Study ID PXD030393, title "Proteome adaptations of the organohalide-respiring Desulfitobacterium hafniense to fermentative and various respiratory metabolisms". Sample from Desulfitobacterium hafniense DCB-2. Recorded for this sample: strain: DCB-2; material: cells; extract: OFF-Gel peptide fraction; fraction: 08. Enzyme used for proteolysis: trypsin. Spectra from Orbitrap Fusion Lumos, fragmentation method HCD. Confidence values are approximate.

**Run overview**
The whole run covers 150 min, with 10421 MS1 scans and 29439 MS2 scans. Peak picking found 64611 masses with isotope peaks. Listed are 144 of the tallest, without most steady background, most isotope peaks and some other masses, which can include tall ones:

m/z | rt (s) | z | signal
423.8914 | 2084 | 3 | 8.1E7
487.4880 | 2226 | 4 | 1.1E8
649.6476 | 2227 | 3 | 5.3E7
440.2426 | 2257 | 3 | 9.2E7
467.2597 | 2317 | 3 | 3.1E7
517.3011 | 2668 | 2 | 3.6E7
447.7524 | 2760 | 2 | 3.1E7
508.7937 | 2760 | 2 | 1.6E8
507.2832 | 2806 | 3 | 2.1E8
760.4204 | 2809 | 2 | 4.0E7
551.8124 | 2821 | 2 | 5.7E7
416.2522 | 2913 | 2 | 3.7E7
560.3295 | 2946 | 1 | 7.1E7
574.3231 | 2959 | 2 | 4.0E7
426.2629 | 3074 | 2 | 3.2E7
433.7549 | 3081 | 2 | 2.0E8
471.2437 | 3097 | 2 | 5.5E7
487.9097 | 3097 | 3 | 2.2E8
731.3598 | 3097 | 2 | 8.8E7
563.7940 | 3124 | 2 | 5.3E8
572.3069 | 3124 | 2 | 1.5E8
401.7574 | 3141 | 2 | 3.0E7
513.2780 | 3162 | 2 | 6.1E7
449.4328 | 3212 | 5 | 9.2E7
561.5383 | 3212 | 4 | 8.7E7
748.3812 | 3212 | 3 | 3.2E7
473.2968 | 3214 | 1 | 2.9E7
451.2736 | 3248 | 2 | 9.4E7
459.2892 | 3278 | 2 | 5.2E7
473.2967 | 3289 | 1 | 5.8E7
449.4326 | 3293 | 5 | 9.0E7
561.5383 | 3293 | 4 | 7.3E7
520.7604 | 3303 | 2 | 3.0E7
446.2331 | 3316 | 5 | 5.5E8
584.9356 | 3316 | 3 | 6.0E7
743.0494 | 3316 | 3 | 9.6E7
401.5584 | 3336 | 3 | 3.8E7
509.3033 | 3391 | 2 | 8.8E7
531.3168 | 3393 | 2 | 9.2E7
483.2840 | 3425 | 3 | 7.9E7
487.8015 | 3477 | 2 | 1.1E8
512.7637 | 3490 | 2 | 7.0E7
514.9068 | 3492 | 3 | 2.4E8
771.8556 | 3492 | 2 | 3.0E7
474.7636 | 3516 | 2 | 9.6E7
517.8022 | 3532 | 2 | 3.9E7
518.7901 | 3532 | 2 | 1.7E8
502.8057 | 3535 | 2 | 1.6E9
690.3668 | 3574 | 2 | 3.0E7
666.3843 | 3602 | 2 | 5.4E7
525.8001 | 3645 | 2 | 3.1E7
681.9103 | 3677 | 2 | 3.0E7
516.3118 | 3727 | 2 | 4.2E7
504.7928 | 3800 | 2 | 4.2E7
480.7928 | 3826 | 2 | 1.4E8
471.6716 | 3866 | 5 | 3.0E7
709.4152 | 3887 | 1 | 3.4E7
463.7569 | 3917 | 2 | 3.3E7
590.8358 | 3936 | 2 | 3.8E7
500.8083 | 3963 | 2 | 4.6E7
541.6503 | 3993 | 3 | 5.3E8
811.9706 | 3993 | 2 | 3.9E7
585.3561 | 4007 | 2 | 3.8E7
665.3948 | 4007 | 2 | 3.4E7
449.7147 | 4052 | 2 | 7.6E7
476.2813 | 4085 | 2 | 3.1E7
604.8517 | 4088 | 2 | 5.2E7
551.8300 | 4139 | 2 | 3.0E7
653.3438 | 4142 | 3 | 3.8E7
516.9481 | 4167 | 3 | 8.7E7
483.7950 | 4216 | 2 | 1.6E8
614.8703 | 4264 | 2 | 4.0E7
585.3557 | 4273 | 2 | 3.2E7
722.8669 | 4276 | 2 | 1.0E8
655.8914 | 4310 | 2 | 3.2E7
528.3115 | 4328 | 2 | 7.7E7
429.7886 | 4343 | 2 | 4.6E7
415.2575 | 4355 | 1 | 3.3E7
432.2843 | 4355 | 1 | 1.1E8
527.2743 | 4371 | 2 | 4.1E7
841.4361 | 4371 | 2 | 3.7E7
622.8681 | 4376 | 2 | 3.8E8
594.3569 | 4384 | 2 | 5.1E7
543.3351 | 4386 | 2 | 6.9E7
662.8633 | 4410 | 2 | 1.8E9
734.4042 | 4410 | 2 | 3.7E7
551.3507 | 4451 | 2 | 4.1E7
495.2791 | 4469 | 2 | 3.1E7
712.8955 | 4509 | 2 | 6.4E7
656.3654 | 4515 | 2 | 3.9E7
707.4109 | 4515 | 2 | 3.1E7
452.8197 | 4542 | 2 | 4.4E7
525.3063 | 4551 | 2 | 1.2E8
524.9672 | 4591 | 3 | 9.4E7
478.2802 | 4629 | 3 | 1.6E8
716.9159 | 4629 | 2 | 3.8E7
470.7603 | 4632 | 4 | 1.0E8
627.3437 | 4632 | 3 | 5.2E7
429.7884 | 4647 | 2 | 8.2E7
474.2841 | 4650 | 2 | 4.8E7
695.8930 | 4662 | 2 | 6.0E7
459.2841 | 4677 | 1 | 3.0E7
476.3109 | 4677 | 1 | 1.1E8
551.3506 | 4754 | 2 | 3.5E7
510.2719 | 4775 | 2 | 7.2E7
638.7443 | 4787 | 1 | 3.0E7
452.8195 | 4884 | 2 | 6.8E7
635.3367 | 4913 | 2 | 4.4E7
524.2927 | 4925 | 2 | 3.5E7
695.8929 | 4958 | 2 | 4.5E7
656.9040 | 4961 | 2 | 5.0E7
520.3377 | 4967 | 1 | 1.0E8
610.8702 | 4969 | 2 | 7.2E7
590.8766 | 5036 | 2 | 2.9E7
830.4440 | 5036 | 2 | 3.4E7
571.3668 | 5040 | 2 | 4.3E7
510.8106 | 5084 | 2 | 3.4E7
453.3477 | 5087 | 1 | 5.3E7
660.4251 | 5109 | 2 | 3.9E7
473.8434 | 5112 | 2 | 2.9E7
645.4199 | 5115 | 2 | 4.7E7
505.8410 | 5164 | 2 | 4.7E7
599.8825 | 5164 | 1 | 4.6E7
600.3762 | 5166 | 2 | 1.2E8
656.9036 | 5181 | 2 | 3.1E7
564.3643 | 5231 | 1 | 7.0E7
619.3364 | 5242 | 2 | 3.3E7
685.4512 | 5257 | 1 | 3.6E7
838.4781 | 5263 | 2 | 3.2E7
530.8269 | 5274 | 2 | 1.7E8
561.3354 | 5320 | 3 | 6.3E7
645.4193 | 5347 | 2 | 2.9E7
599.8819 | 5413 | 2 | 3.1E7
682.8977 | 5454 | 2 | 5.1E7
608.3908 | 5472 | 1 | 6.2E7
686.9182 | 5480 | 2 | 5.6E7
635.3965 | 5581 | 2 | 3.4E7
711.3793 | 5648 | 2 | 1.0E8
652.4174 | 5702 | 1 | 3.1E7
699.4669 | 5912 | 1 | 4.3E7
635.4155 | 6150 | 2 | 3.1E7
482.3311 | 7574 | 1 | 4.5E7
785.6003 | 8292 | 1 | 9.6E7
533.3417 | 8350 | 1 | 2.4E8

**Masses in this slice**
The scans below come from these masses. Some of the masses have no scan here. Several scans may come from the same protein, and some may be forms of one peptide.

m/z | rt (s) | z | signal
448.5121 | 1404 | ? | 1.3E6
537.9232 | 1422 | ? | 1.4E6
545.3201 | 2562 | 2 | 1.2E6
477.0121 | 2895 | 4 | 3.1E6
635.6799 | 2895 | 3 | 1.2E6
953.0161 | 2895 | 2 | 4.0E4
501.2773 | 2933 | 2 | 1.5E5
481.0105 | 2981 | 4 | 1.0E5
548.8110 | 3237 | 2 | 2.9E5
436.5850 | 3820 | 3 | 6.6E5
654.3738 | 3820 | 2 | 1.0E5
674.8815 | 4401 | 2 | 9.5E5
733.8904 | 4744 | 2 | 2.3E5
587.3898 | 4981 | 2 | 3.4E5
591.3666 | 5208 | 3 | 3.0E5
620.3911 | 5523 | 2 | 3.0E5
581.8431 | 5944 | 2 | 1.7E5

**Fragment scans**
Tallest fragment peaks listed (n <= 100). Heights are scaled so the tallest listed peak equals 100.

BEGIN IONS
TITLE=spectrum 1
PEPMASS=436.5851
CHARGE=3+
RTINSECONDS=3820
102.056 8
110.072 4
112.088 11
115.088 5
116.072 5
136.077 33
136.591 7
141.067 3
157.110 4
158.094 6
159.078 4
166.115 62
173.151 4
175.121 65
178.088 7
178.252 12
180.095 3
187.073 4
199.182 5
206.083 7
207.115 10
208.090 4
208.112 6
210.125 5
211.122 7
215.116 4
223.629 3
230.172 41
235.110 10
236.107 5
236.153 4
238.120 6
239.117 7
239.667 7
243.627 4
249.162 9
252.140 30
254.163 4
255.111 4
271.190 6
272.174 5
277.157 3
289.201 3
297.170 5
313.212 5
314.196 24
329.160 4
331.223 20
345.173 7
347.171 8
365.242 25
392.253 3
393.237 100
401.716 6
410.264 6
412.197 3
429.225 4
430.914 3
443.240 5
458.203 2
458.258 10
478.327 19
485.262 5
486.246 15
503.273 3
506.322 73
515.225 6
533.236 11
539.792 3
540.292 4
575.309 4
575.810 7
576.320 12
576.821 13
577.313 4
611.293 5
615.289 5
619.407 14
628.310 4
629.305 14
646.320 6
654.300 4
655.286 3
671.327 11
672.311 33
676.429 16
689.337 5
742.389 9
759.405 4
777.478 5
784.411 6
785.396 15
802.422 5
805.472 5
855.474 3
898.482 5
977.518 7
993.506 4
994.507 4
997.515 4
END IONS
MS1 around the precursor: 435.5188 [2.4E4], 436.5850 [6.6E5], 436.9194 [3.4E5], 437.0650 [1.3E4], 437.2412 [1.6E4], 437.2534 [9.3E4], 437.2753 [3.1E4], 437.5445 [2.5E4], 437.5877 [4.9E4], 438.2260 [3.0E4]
Call: (+229.16)-YILGEGDRR
Est. probability: 0.99
Source protein: Flagellar biosynthesis protein FlhF (Dhaf_4133, B8FTQ0)
Annotated peaks:
175.121  y1 +R
331.223  y2 +R
166.115  y2++
223.629  y3++ +D
503.273  y4 +G
252.140  y4++
689.337  y6 +GE
345.173  y6++
802.422  y7 +L
401.716  y7++
458.258  y8++ +I
393.237  b1 +(+229.16)-Y
506.322  b2 +I
619.407  b3 +L
676.429  b4 +G
805.472  b5 +E
977.518  b7 +GD
157.110  y1-H2O
158.094  y1-NH3
313.212  y2-H2O
314.196  y2-NH3
429.225  y3-NH3
215.116  y3-NH3++
485.262  y4-H2O
486.246  y4-NH3
243.627  y4-NH3++
615.289  y5-NH3
671.327  y6-H2O
672.311  y6-NH3
784.411  y7-H2O
785.396  y7-NH3
898.482  y8-NH3
365.242  a1
478.327  a2
777.478  a5
159.078  int(GE-CO)
187.073  int(GE)
329.160  int(GDR)
458.203  int(EGDR)
102.056  imm E
112.088  imm R-NH3
136.077  imm Y
230.172  cleaved tag

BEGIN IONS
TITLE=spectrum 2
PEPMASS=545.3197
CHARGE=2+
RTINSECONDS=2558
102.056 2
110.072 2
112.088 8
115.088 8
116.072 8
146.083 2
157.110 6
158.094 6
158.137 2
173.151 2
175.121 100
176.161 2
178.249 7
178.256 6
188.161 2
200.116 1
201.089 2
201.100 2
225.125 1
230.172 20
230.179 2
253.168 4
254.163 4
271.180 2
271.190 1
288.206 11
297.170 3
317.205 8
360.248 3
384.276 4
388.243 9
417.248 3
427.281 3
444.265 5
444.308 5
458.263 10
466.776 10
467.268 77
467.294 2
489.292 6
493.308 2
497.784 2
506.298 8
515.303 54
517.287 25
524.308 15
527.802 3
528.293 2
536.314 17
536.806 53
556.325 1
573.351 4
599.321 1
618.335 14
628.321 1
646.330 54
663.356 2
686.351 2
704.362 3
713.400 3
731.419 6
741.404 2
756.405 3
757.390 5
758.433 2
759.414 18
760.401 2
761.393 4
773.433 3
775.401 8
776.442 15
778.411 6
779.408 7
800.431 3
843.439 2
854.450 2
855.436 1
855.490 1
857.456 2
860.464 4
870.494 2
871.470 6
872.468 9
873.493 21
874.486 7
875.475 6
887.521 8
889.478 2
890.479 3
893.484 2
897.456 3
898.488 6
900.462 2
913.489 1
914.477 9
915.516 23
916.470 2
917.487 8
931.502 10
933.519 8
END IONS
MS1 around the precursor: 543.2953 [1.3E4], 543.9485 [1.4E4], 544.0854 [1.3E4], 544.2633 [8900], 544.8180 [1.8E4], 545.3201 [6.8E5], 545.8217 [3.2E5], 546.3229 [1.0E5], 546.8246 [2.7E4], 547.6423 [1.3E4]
Call: (+229.16)-SAEELRR
Est. probability: 0.90
Source protein: Meso-diaminopimelate D-dehydrogenase (Dhaf_0187, B8FZH2)
Annotated peaks:
175.121  y1 +R
444.308  y3 +LR
573.351  y4 +E
773.433  y6 +AE
317.205  b1 +(+229.16)-S
388.243  b2 +A
517.287  b3 +E
646.330  b4 +E
759.414  b5 +L
915.516  b6 +R
458.263  b6++
157.110  y1-H2O
158.094  y1-NH3
427.281  y3-NH3
556.325  y4-NH3
756.405  y6-NH3
628.321  b4-H2O
741.404  b5-H2O
898.488  b6-NH3
360.248  a2
489.292  a3
618.335  a4
731.419  a5
887.521  a6
536.314  prec-H2O++
536.806  prec-NH3++
201.089  int(AE)
102.056  imm E
112.088  imm R-NH3
230.172  cleaved tag

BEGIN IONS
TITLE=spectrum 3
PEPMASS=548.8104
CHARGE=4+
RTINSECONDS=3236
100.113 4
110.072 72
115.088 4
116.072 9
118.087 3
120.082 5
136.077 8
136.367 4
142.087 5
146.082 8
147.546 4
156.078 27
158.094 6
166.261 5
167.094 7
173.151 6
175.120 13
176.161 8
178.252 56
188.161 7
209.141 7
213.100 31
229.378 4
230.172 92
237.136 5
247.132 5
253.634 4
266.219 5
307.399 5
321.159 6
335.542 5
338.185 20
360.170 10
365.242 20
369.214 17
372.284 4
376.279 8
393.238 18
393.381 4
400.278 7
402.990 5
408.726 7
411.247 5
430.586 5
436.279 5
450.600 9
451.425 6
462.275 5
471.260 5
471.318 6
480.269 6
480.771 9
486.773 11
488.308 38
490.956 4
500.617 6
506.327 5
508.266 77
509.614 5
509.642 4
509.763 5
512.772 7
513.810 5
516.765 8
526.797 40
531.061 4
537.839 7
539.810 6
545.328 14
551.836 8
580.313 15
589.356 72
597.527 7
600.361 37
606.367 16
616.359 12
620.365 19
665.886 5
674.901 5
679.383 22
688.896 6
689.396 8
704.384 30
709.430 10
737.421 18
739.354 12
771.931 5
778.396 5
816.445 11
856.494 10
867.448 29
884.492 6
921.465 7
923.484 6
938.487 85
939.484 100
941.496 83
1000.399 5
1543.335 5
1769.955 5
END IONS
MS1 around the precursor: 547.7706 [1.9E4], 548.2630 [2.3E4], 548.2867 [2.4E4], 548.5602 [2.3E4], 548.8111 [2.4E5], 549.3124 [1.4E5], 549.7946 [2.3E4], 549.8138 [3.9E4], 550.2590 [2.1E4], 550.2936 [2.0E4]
Call: (+229.16)-TGLDEK(+229.16)HHHVIEYR
Est. probability: 0.90
Source protein: Meso-diaminopimelate D-dehydrogenase (Dhaf_0187, B8FZH2)
Annotated peaks:
175.120  y1 +R
338.185  y2 +Y
580.313  y4 +IE
679.383  y5 +V
816.445  y6 +H
408.726  y6++
616.359  b4
551.836  b6++ +EK(+229.16)
620.365  b7++ +H
688.896  b8++ +H
158.094  y1-NH3
321.159  y2-NH3
110.072  imm H
136.077  imm Y
230.172  cleaved tag
689.396  b8++ 13C

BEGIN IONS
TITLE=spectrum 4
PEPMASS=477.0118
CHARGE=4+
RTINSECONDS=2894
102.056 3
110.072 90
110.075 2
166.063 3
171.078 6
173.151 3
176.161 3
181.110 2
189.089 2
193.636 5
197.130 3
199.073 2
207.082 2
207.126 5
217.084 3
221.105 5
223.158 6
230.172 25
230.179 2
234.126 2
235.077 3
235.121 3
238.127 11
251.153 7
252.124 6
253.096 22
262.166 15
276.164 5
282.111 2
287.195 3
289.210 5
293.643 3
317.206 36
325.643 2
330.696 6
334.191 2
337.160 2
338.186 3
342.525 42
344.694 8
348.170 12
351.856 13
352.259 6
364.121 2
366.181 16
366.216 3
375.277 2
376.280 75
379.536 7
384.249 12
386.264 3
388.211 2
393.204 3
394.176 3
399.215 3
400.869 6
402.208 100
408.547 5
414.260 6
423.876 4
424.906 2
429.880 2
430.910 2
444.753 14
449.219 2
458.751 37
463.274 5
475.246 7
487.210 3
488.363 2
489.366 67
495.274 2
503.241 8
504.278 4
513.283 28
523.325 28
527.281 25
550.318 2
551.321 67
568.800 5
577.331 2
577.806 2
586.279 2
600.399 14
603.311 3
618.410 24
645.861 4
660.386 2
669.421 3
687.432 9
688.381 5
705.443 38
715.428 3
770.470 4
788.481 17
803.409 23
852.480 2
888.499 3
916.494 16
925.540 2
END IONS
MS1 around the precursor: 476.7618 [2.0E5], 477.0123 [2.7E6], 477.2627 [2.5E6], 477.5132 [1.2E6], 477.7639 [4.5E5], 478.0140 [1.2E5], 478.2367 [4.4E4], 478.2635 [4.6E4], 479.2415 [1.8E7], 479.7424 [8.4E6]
Call: (+229.16)-SPHHDLHM(+15.99)SELK(+229.16)
Est. probability: 0.99
Source protein: Flagellar biosynthesis protein FlhF (Dhaf_4133, B8FTQ0)
Annotated peaks:
376.280  y1 +K(+229.16)
489.366  y2 +L
618.410  y3 +E
705.443  y4 +S
852.480  y5 +M(+15.99)
495.274  y6++ +H
317.206  b1 +(+229.16)-S
414.260  b2 +P
551.321  b3 +H
276.164  b3++
688.381  b4 +H
344.694  b4++
803.409  b5 +D
402.208  b5++
916.494  b6 +L
458.751  b6++
527.281  b7++ +H
351.856  b7+++
400.869  b8+++ +M(+15.99)
429.880  b9+++ +S
600.399  y3-H2O
687.432  y4-H2O
788.481  y5-CH4SO
925.540  y6-CH4SO
463.274  y6-CH4SO++
393.204  b5-H2O++
289.210  a1
386.264  a2
523.325  a3
660.386  a4
888.499  a6
189.089  int(SE-CO)
199.073  int(SE-H2O)
207.082  int(M(+15.99)S-CO)
207.126  int(PH-CO)
217.084  int(SE)
223.158  int(LH-CO)
235.077  int(M(+15.99)S)
235.121  int(PH)
251.153  int(LH)
253.096  int(HD)
364.121  int(M(+15.99)SE)
366.181  int(HDL)
487.210  int(PHHD)
503.241  int(HHDL)
102.056  imm E
110.072  imm H
230.172  cleaved tag

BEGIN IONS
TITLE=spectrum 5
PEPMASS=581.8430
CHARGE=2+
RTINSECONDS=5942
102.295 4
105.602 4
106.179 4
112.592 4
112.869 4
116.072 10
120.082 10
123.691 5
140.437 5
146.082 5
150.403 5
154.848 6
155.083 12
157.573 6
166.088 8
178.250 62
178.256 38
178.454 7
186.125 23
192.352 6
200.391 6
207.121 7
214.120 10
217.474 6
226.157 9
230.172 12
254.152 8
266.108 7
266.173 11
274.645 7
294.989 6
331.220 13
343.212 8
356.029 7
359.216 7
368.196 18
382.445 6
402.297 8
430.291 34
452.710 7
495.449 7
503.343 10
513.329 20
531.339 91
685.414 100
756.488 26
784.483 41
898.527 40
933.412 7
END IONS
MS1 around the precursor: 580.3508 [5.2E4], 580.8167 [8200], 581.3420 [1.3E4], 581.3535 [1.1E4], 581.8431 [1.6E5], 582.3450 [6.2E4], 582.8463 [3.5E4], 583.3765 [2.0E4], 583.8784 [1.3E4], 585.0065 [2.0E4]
Call: (+229.16)-TVTPGVNVF
Est. probability: 0.99
Source protein: Meso-diaminopimelate D-dehydrogenase (Dhaf_0187, B8FZH2)
Annotated peaks:
166.088  y1 +F
331.220  b1 +(+229.16)-T
430.291  b2 +V
531.339  b3 +T
685.414  b5 +PG
784.483  b6 +V
898.527  b7 +N
513.329  b3-H2O
402.297  a2
503.343  a3
756.488  a6
155.083  int(PG)
186.125  int(VN-CO)
214.120  int(VN)
254.152  int(PGV)
368.196  int(PGVN)
120.082  imm F
230.172  cleaved tag

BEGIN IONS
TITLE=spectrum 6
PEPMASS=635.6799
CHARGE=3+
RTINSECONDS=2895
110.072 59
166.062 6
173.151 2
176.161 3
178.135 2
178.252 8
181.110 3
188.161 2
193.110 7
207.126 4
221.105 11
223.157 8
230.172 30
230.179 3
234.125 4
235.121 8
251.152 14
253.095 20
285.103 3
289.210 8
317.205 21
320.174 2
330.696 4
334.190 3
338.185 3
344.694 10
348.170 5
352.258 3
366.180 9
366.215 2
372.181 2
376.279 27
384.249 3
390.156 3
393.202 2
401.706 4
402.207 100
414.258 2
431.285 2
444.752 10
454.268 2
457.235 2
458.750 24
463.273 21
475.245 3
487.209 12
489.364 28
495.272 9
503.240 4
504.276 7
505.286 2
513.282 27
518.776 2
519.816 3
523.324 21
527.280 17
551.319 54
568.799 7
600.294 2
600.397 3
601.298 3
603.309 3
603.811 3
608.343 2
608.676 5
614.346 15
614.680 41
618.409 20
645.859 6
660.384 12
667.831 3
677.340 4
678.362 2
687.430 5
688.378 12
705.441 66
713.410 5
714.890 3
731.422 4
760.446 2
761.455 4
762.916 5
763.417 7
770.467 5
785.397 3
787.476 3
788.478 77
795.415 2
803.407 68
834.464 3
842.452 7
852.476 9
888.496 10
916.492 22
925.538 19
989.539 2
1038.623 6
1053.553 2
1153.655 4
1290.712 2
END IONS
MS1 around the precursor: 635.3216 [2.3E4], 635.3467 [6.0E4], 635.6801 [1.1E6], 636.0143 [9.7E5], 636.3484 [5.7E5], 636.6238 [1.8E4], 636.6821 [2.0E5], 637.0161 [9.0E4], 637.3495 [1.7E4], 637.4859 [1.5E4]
The same neutral mass as scan 4, in a different charge state and at about the same time. Shared peaks include scan 4's b6++, b7++, y1, y2, y3, y4, y5 and y6++.
Call: (+229.16)-SPHHDLHM(+15.99)SELK(+229.16)
Est. probability: 0.99
Source protein: Flagellar biosynthesis protein FlhF (Dhaf_4133, B8FTQ0)
Annotated peaks:
376.279  y1 +K(+229.16)
489.364  y2 +L
618.409  y3 +E
705.441  y4 +S
852.476  y5 +M(+15.99)
989.539  y6 +H
495.272  y6++
317.205  b1 +(+229.16)-S
414.258  b2 +P
551.319  b3 +H
688.378  b4 +H
344.694  b4++
803.407  b5 +D
402.207  b5++
916.492  b6 +L
458.750  b6++
1053.553  b7 +H
527.280  b7++
600.397  y3-H2O
687.430  y4-H2O
788.478  y5-CH4SO
834.464  y5-H2O
925.538  y6-CH4SO
463.273  y6-CH4SO++
1038.623  y7-CH4SO
1153.655  y8-CH4SO
1290.712  y9-CH4SO
785.397  b5-H2O
393.202  b5-H2O++
289.210  a1
523.324  a3
660.384  a4
888.496  a6
614.346  prec-CH4SO+++
207.126  int(PH-CO)
223.157  int(LH-CO)
235.121  int(PH)
251.152  int(LH)
253.095  int(HD)
285.103  int(HM(+15.99))
366.180  int(HDL)
372.181  int(PHH)
390.156  int(HHD)
487.209  int(PHHD)
503.240  int(HHDL)
600.294  int(PHHDL)
110.072  imm H
230.172  cleaved tag

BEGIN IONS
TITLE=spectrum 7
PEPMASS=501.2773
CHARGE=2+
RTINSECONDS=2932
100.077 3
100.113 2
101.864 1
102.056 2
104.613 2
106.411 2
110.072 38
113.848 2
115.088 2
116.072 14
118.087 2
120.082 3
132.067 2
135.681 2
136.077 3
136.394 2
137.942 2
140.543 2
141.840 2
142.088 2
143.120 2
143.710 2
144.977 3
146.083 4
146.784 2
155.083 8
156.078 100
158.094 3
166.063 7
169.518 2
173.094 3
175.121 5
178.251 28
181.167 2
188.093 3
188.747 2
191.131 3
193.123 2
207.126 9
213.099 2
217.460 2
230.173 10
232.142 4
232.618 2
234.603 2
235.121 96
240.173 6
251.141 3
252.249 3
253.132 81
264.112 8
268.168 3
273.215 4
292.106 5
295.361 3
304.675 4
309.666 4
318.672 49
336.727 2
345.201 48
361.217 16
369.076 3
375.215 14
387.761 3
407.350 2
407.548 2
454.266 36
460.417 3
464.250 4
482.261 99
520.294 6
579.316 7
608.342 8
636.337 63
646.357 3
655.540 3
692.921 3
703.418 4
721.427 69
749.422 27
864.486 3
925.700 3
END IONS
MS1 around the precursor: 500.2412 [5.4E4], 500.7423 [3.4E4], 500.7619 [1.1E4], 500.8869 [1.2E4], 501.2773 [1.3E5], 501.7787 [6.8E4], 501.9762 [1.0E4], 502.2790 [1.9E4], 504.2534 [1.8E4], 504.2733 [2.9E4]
Call: (+229.16)-DHPGLPH
Est. probability: 0.95
Source protein: Meso-diaminopimelate D-dehydrogenase (Dhaf_0187, B8FZH2)
Annotated peaks:
156.078  y1 +H
253.132  y2 +P
520.294  y5 +PGL
345.201  b1 +(+229.16)-D
482.261  b2 +H
579.316  b3 +P
636.337  b4 +G
318.672  b4++
749.422  b5 +L
375.215  b5++
235.121  y2-H2O
464.250  b2-H2O
309.666  b4-H2O++
454.266  a2
608.342  a4
721.427  a5
155.083  int(PG)
268.168  int(PGL)
110.072  imm H
230.173  cleaved tag

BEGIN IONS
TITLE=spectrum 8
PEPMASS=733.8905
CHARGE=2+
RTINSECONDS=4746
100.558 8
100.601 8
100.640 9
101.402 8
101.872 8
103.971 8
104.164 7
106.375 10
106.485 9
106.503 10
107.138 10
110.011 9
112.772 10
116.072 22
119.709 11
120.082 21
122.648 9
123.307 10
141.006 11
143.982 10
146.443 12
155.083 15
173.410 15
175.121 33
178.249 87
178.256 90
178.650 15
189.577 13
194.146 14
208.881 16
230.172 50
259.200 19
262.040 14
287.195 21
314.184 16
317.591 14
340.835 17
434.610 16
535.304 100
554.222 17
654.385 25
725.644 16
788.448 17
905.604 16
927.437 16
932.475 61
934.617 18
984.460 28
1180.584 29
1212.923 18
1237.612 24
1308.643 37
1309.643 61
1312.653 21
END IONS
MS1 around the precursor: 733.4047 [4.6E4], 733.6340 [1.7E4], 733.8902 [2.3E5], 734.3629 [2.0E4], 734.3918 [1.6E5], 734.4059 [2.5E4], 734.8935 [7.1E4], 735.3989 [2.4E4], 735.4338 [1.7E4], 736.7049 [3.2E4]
Call: (+229.16)-GPVGGGYDGFGVR
Est. probability: 0.90
Source protein: Uroporphyrinogen decarboxylase (URO-D) domain-containing protein (Dhaf_1110, B8FZU6)
Annotated peaks:
175.121  y1 +R
535.304  y5
927.437  y9
984.460  y10 +G
1180.584  y12 +PV
287.195  b1 +(+229.16)-G
654.385  b6
932.475  b8 +YD
314.184  y3-NH3
259.200  a1
120.082  imm F
230.172  cleaved tag

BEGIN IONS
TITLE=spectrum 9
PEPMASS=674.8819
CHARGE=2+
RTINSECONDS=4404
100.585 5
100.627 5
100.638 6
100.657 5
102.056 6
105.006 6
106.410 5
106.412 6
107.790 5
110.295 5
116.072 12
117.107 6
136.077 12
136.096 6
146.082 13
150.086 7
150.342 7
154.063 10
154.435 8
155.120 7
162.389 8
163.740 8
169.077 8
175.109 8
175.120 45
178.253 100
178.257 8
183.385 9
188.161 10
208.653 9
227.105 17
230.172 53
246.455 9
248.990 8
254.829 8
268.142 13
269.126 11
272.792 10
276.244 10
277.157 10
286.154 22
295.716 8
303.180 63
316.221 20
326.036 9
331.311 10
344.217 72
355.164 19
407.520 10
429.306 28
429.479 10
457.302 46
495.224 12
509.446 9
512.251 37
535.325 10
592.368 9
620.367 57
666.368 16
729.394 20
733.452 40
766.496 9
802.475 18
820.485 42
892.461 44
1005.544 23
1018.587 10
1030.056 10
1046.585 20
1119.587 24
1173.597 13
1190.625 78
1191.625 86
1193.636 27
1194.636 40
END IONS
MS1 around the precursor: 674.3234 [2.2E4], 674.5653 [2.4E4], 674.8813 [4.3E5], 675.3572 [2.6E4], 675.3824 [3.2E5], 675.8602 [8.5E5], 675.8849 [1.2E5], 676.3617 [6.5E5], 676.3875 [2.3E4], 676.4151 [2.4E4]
Call: (+229.16)-NIYLSPEQR
Est. probability: 0.99
Source protein: Pantothenate synthetase (panC, B8FZE0)
Annotated peaks:
175.120  y1 +R
303.180  y2 +Q
729.394  y6
892.461  y7 +Y
1005.544  y8 +I
344.217  b1 +(+229.16)-N
457.302  b2 +I
620.367  b3 +Y
733.452  b4 +L
820.485  b5 +S
1046.585  b7 +PE
286.154  y2-NH3
512.251  y4-NH3
802.475  b5-H2O
316.221  a1
429.306  a2
592.368  a3
1018.587  a7
666.368  prec-NH3++
227.105  int(PE)
277.157  int(IY)
355.164  int(PEQ)
102.056  imm E
136.077  imm Y
230.172  cleaved tag

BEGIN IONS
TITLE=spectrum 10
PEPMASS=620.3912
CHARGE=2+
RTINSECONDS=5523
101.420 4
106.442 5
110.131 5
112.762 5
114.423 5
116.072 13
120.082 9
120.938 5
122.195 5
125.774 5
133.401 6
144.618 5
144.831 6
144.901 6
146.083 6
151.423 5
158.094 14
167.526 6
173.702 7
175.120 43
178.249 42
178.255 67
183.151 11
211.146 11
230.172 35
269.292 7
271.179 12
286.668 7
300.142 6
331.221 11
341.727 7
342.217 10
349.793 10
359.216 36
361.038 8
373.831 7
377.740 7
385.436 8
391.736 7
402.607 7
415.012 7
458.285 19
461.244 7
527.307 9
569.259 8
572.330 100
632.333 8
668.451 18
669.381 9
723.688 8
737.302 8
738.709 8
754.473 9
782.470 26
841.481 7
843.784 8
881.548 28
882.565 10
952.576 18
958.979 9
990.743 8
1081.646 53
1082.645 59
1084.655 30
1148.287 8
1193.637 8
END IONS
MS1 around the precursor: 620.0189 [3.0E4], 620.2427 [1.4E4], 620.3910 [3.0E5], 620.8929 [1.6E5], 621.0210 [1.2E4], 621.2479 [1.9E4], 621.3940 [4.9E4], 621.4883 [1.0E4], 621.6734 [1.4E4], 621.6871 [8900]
Call: (+229.16)-EVNPLVALR
Est. probability: 0.99
Source protein: Glutamate mutase, MutL (Dhaf_4402, B8FVK5)
Annotated peaks:
175.120  y1 +R
668.451  y6
359.216  b1 +(+229.16)-E
458.285  b2 +V
572.330  b3 +N
669.381  b4 +P
782.470  b5 +L
952.576  b7 +VA
158.094  y1-NH3
271.179  y2-NH3
342.217  y3-NH3
331.221  a1
754.473  a5
230.172  cleaved tag

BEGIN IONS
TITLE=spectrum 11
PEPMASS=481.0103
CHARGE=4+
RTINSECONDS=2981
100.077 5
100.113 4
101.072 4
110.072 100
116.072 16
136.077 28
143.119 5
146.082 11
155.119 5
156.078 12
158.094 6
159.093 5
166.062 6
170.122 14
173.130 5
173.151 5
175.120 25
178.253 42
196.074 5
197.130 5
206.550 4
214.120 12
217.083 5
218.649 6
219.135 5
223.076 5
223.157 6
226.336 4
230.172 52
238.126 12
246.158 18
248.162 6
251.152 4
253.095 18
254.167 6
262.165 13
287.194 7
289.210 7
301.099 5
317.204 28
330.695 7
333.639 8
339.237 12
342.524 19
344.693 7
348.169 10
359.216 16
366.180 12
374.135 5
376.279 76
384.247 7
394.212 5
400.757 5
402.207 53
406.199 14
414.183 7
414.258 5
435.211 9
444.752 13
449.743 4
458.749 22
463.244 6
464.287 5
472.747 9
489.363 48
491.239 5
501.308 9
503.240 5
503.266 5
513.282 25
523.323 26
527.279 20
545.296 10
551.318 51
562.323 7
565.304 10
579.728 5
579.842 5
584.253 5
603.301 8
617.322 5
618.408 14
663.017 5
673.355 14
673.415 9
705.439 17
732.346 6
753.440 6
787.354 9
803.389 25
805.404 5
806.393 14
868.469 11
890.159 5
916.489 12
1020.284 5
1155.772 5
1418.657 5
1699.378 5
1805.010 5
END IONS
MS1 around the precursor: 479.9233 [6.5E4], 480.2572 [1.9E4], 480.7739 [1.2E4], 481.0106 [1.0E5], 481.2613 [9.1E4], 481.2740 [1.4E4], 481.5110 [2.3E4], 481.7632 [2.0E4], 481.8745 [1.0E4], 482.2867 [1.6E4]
Against scan 4, this peptide measures about 15.99 Da heavier. Shared peaks include that scan's b5++, b6, b6++, b7++, y1, y2, y3 and y4. Shifted by that mass, divided by the ion's charge: that scan's b8+++ to 406.199, b9+++ to 435.211, y5 to 868.469, y6++ to 503.266.
Call: (+229.16)-SPHHDLHM(+31.99)SELK(+229.16)
Est. probability: 0.90
Source protein: Flagellar biosynthesis protein FlhF (Dhaf_4133, B8FTQ0)
Annotated peaks:
376.279  y1 +K(+229.16)
489.363  y2 +L
618.408  y3 +E
705.439  y4 +S
868.469  y5 +M(+31.99)
503.266  y6++ +H
617.322  y8++ +DL
317.204  b1 +(+229.16)-S
414.258  b2 +P
551.318  b3 +H
344.693  b4++ +H
402.207  b5++ +D
916.489  b6 +L
458.749  b6++
527.279  b7++ +H
406.199  b8+++ +M(+31.99)
435.211  b9+++ +S
449.743  b6-H2O++
289.210  a1
523.323  a3
217.083  int(SE)
223.157  int(LH-CO)
251.152  int(LH)
253.095  int(HD)
301.099  int(HM(+31.99))
366.180  int(HDL)
414.183  int(LHM(+31.99))
503.240  int(HHDL)
110.072  imm H
230.172  cleaved tag

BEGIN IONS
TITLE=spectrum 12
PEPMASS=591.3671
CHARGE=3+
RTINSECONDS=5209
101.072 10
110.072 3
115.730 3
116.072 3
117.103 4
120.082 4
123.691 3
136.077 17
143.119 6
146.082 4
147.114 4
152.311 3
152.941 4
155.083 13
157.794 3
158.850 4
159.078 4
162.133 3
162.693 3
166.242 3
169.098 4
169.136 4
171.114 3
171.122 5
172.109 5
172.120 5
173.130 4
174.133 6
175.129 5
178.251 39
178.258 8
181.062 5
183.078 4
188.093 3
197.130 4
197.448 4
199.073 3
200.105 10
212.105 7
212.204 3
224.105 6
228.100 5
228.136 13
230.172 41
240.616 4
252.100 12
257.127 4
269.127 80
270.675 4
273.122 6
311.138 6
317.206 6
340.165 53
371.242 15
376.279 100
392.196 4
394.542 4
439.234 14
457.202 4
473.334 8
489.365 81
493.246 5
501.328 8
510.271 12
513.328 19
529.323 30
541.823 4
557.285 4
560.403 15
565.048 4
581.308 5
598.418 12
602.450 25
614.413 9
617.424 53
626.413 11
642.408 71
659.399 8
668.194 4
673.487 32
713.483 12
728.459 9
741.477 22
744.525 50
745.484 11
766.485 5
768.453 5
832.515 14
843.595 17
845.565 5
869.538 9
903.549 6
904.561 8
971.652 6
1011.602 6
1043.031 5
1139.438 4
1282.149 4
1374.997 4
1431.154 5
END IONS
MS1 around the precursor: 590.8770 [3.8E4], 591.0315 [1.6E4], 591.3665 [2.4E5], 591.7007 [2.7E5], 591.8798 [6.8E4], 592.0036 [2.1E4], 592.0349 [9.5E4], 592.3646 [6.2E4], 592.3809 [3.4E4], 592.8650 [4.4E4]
Call: (+229.16)-SP(+15.99)VIVQASQGAIK(+229.16)
Est. probability: 0.70
Source protein: Fructose-1,6-bisphosphate aldolase, class II (Dhaf_4839, B8FZ82), if the peptide is right
Annotated peaks:
376.279  y1 +K(+229.16)
489.365  y2 +I
560.403  y3 +A
617.424  y4 +G
745.484  y5 +Q
832.515  y6 +S
903.549  y7 +A
317.206  b1 +(+229.16)-S
529.323  b3 +P(+15.99)V
642.408  b4 +I
741.477  b5 +V
869.538  b6 +Q
728.459  y5-NH3
501.328  a3
614.413  a4
713.483  a5
257.127  int(QGA)
273.122  int(SQG)
101.072  imm Q
230.172  cleaved tag

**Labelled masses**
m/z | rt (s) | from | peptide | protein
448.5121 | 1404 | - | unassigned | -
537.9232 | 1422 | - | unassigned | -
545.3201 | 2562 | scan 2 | (+229.16)-SAEELRR | Meso-diaminopimelate D-dehydrogenase (B8FZH2)
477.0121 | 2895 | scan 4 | (+229.16)-SPHHDLHM(+15.99)SELK(+229.16) | Flagellar biosynthesis protein FlhF (B8FTQ0)
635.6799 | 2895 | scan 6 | (+229.16)-SPHHDLHM(+15.99)SELK(+229.16) | Flagellar biosynthesis protein FlhF (B8FTQ0)
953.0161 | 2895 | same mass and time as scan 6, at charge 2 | (+229.16)-SPHHDLHM(+15.99)SELK(+229.16) | Flagellar biosynthesis protein FlhF (B8FTQ0)
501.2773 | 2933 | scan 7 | (+229.16)-DHPGLPH | Meso-diaminopimelate D-dehydrogenase (B8FZH2)
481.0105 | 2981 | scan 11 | (+229.16)-SPHHDLHM(+31.99)SELK(+229.16) | Flagellar biosynthesis protein FlhF (B8FTQ0)
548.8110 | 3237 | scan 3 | (+229.16)-TGLDEK(+229.16)HHHVIEYR | Meso-diaminopimelate D-dehydrogenase (B8FZH2)
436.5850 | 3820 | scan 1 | (+229.16)-YILGEGDRR | Flagellar biosynthesis protein FlhF (B8FTQ0)
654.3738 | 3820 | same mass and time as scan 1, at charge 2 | (+229.16)-YILGEGDRR | Flagellar biosynthesis protein FlhF (B8FTQ0)
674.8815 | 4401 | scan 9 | (+229.16)-NIYLSPEQR | panC
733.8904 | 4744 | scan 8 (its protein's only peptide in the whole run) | (+229.16)-GPVGGGYDGFGVR | Uroporphyrinogen decarboxylase (URO-D) domain-containing protein (B8FZU6) (rests on one peptide)
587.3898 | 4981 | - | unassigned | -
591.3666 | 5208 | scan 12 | (+229.16)-SP(+15.99)VIVQASQGAIK(+229.16) (uncertain) | Fructose-1,6-bisphosphate aldolase, class II (B8FZ82), if the peptide is right
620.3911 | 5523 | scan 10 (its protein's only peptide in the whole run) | (+229.16)-EVNPLVALR | Glutamate mutase, MutL (B8FVK5) (rests on one peptide)
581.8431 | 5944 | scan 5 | (+229.16)-TVTPGVNVF | Meso-diaminopimelate D-dehydrogenase (B8FZH2)

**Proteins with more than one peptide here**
- Scans 1, 4, 6 and 11: 2 peptides of Flagellar biosynthesis protein FlhF (Dhaf_4133, B8FTQ0). These scans cover residues 305-316 and 403-411 of its 412 residues.
- Scans 2, 3, 5 and 7: 4 peptides of Meso-diaminopimelate D-dehydrogenase (Dhaf_0187, B8FZH2). These scans cover residues 44-52, 244-250, 260-273 and 320-326 of its 329 residues.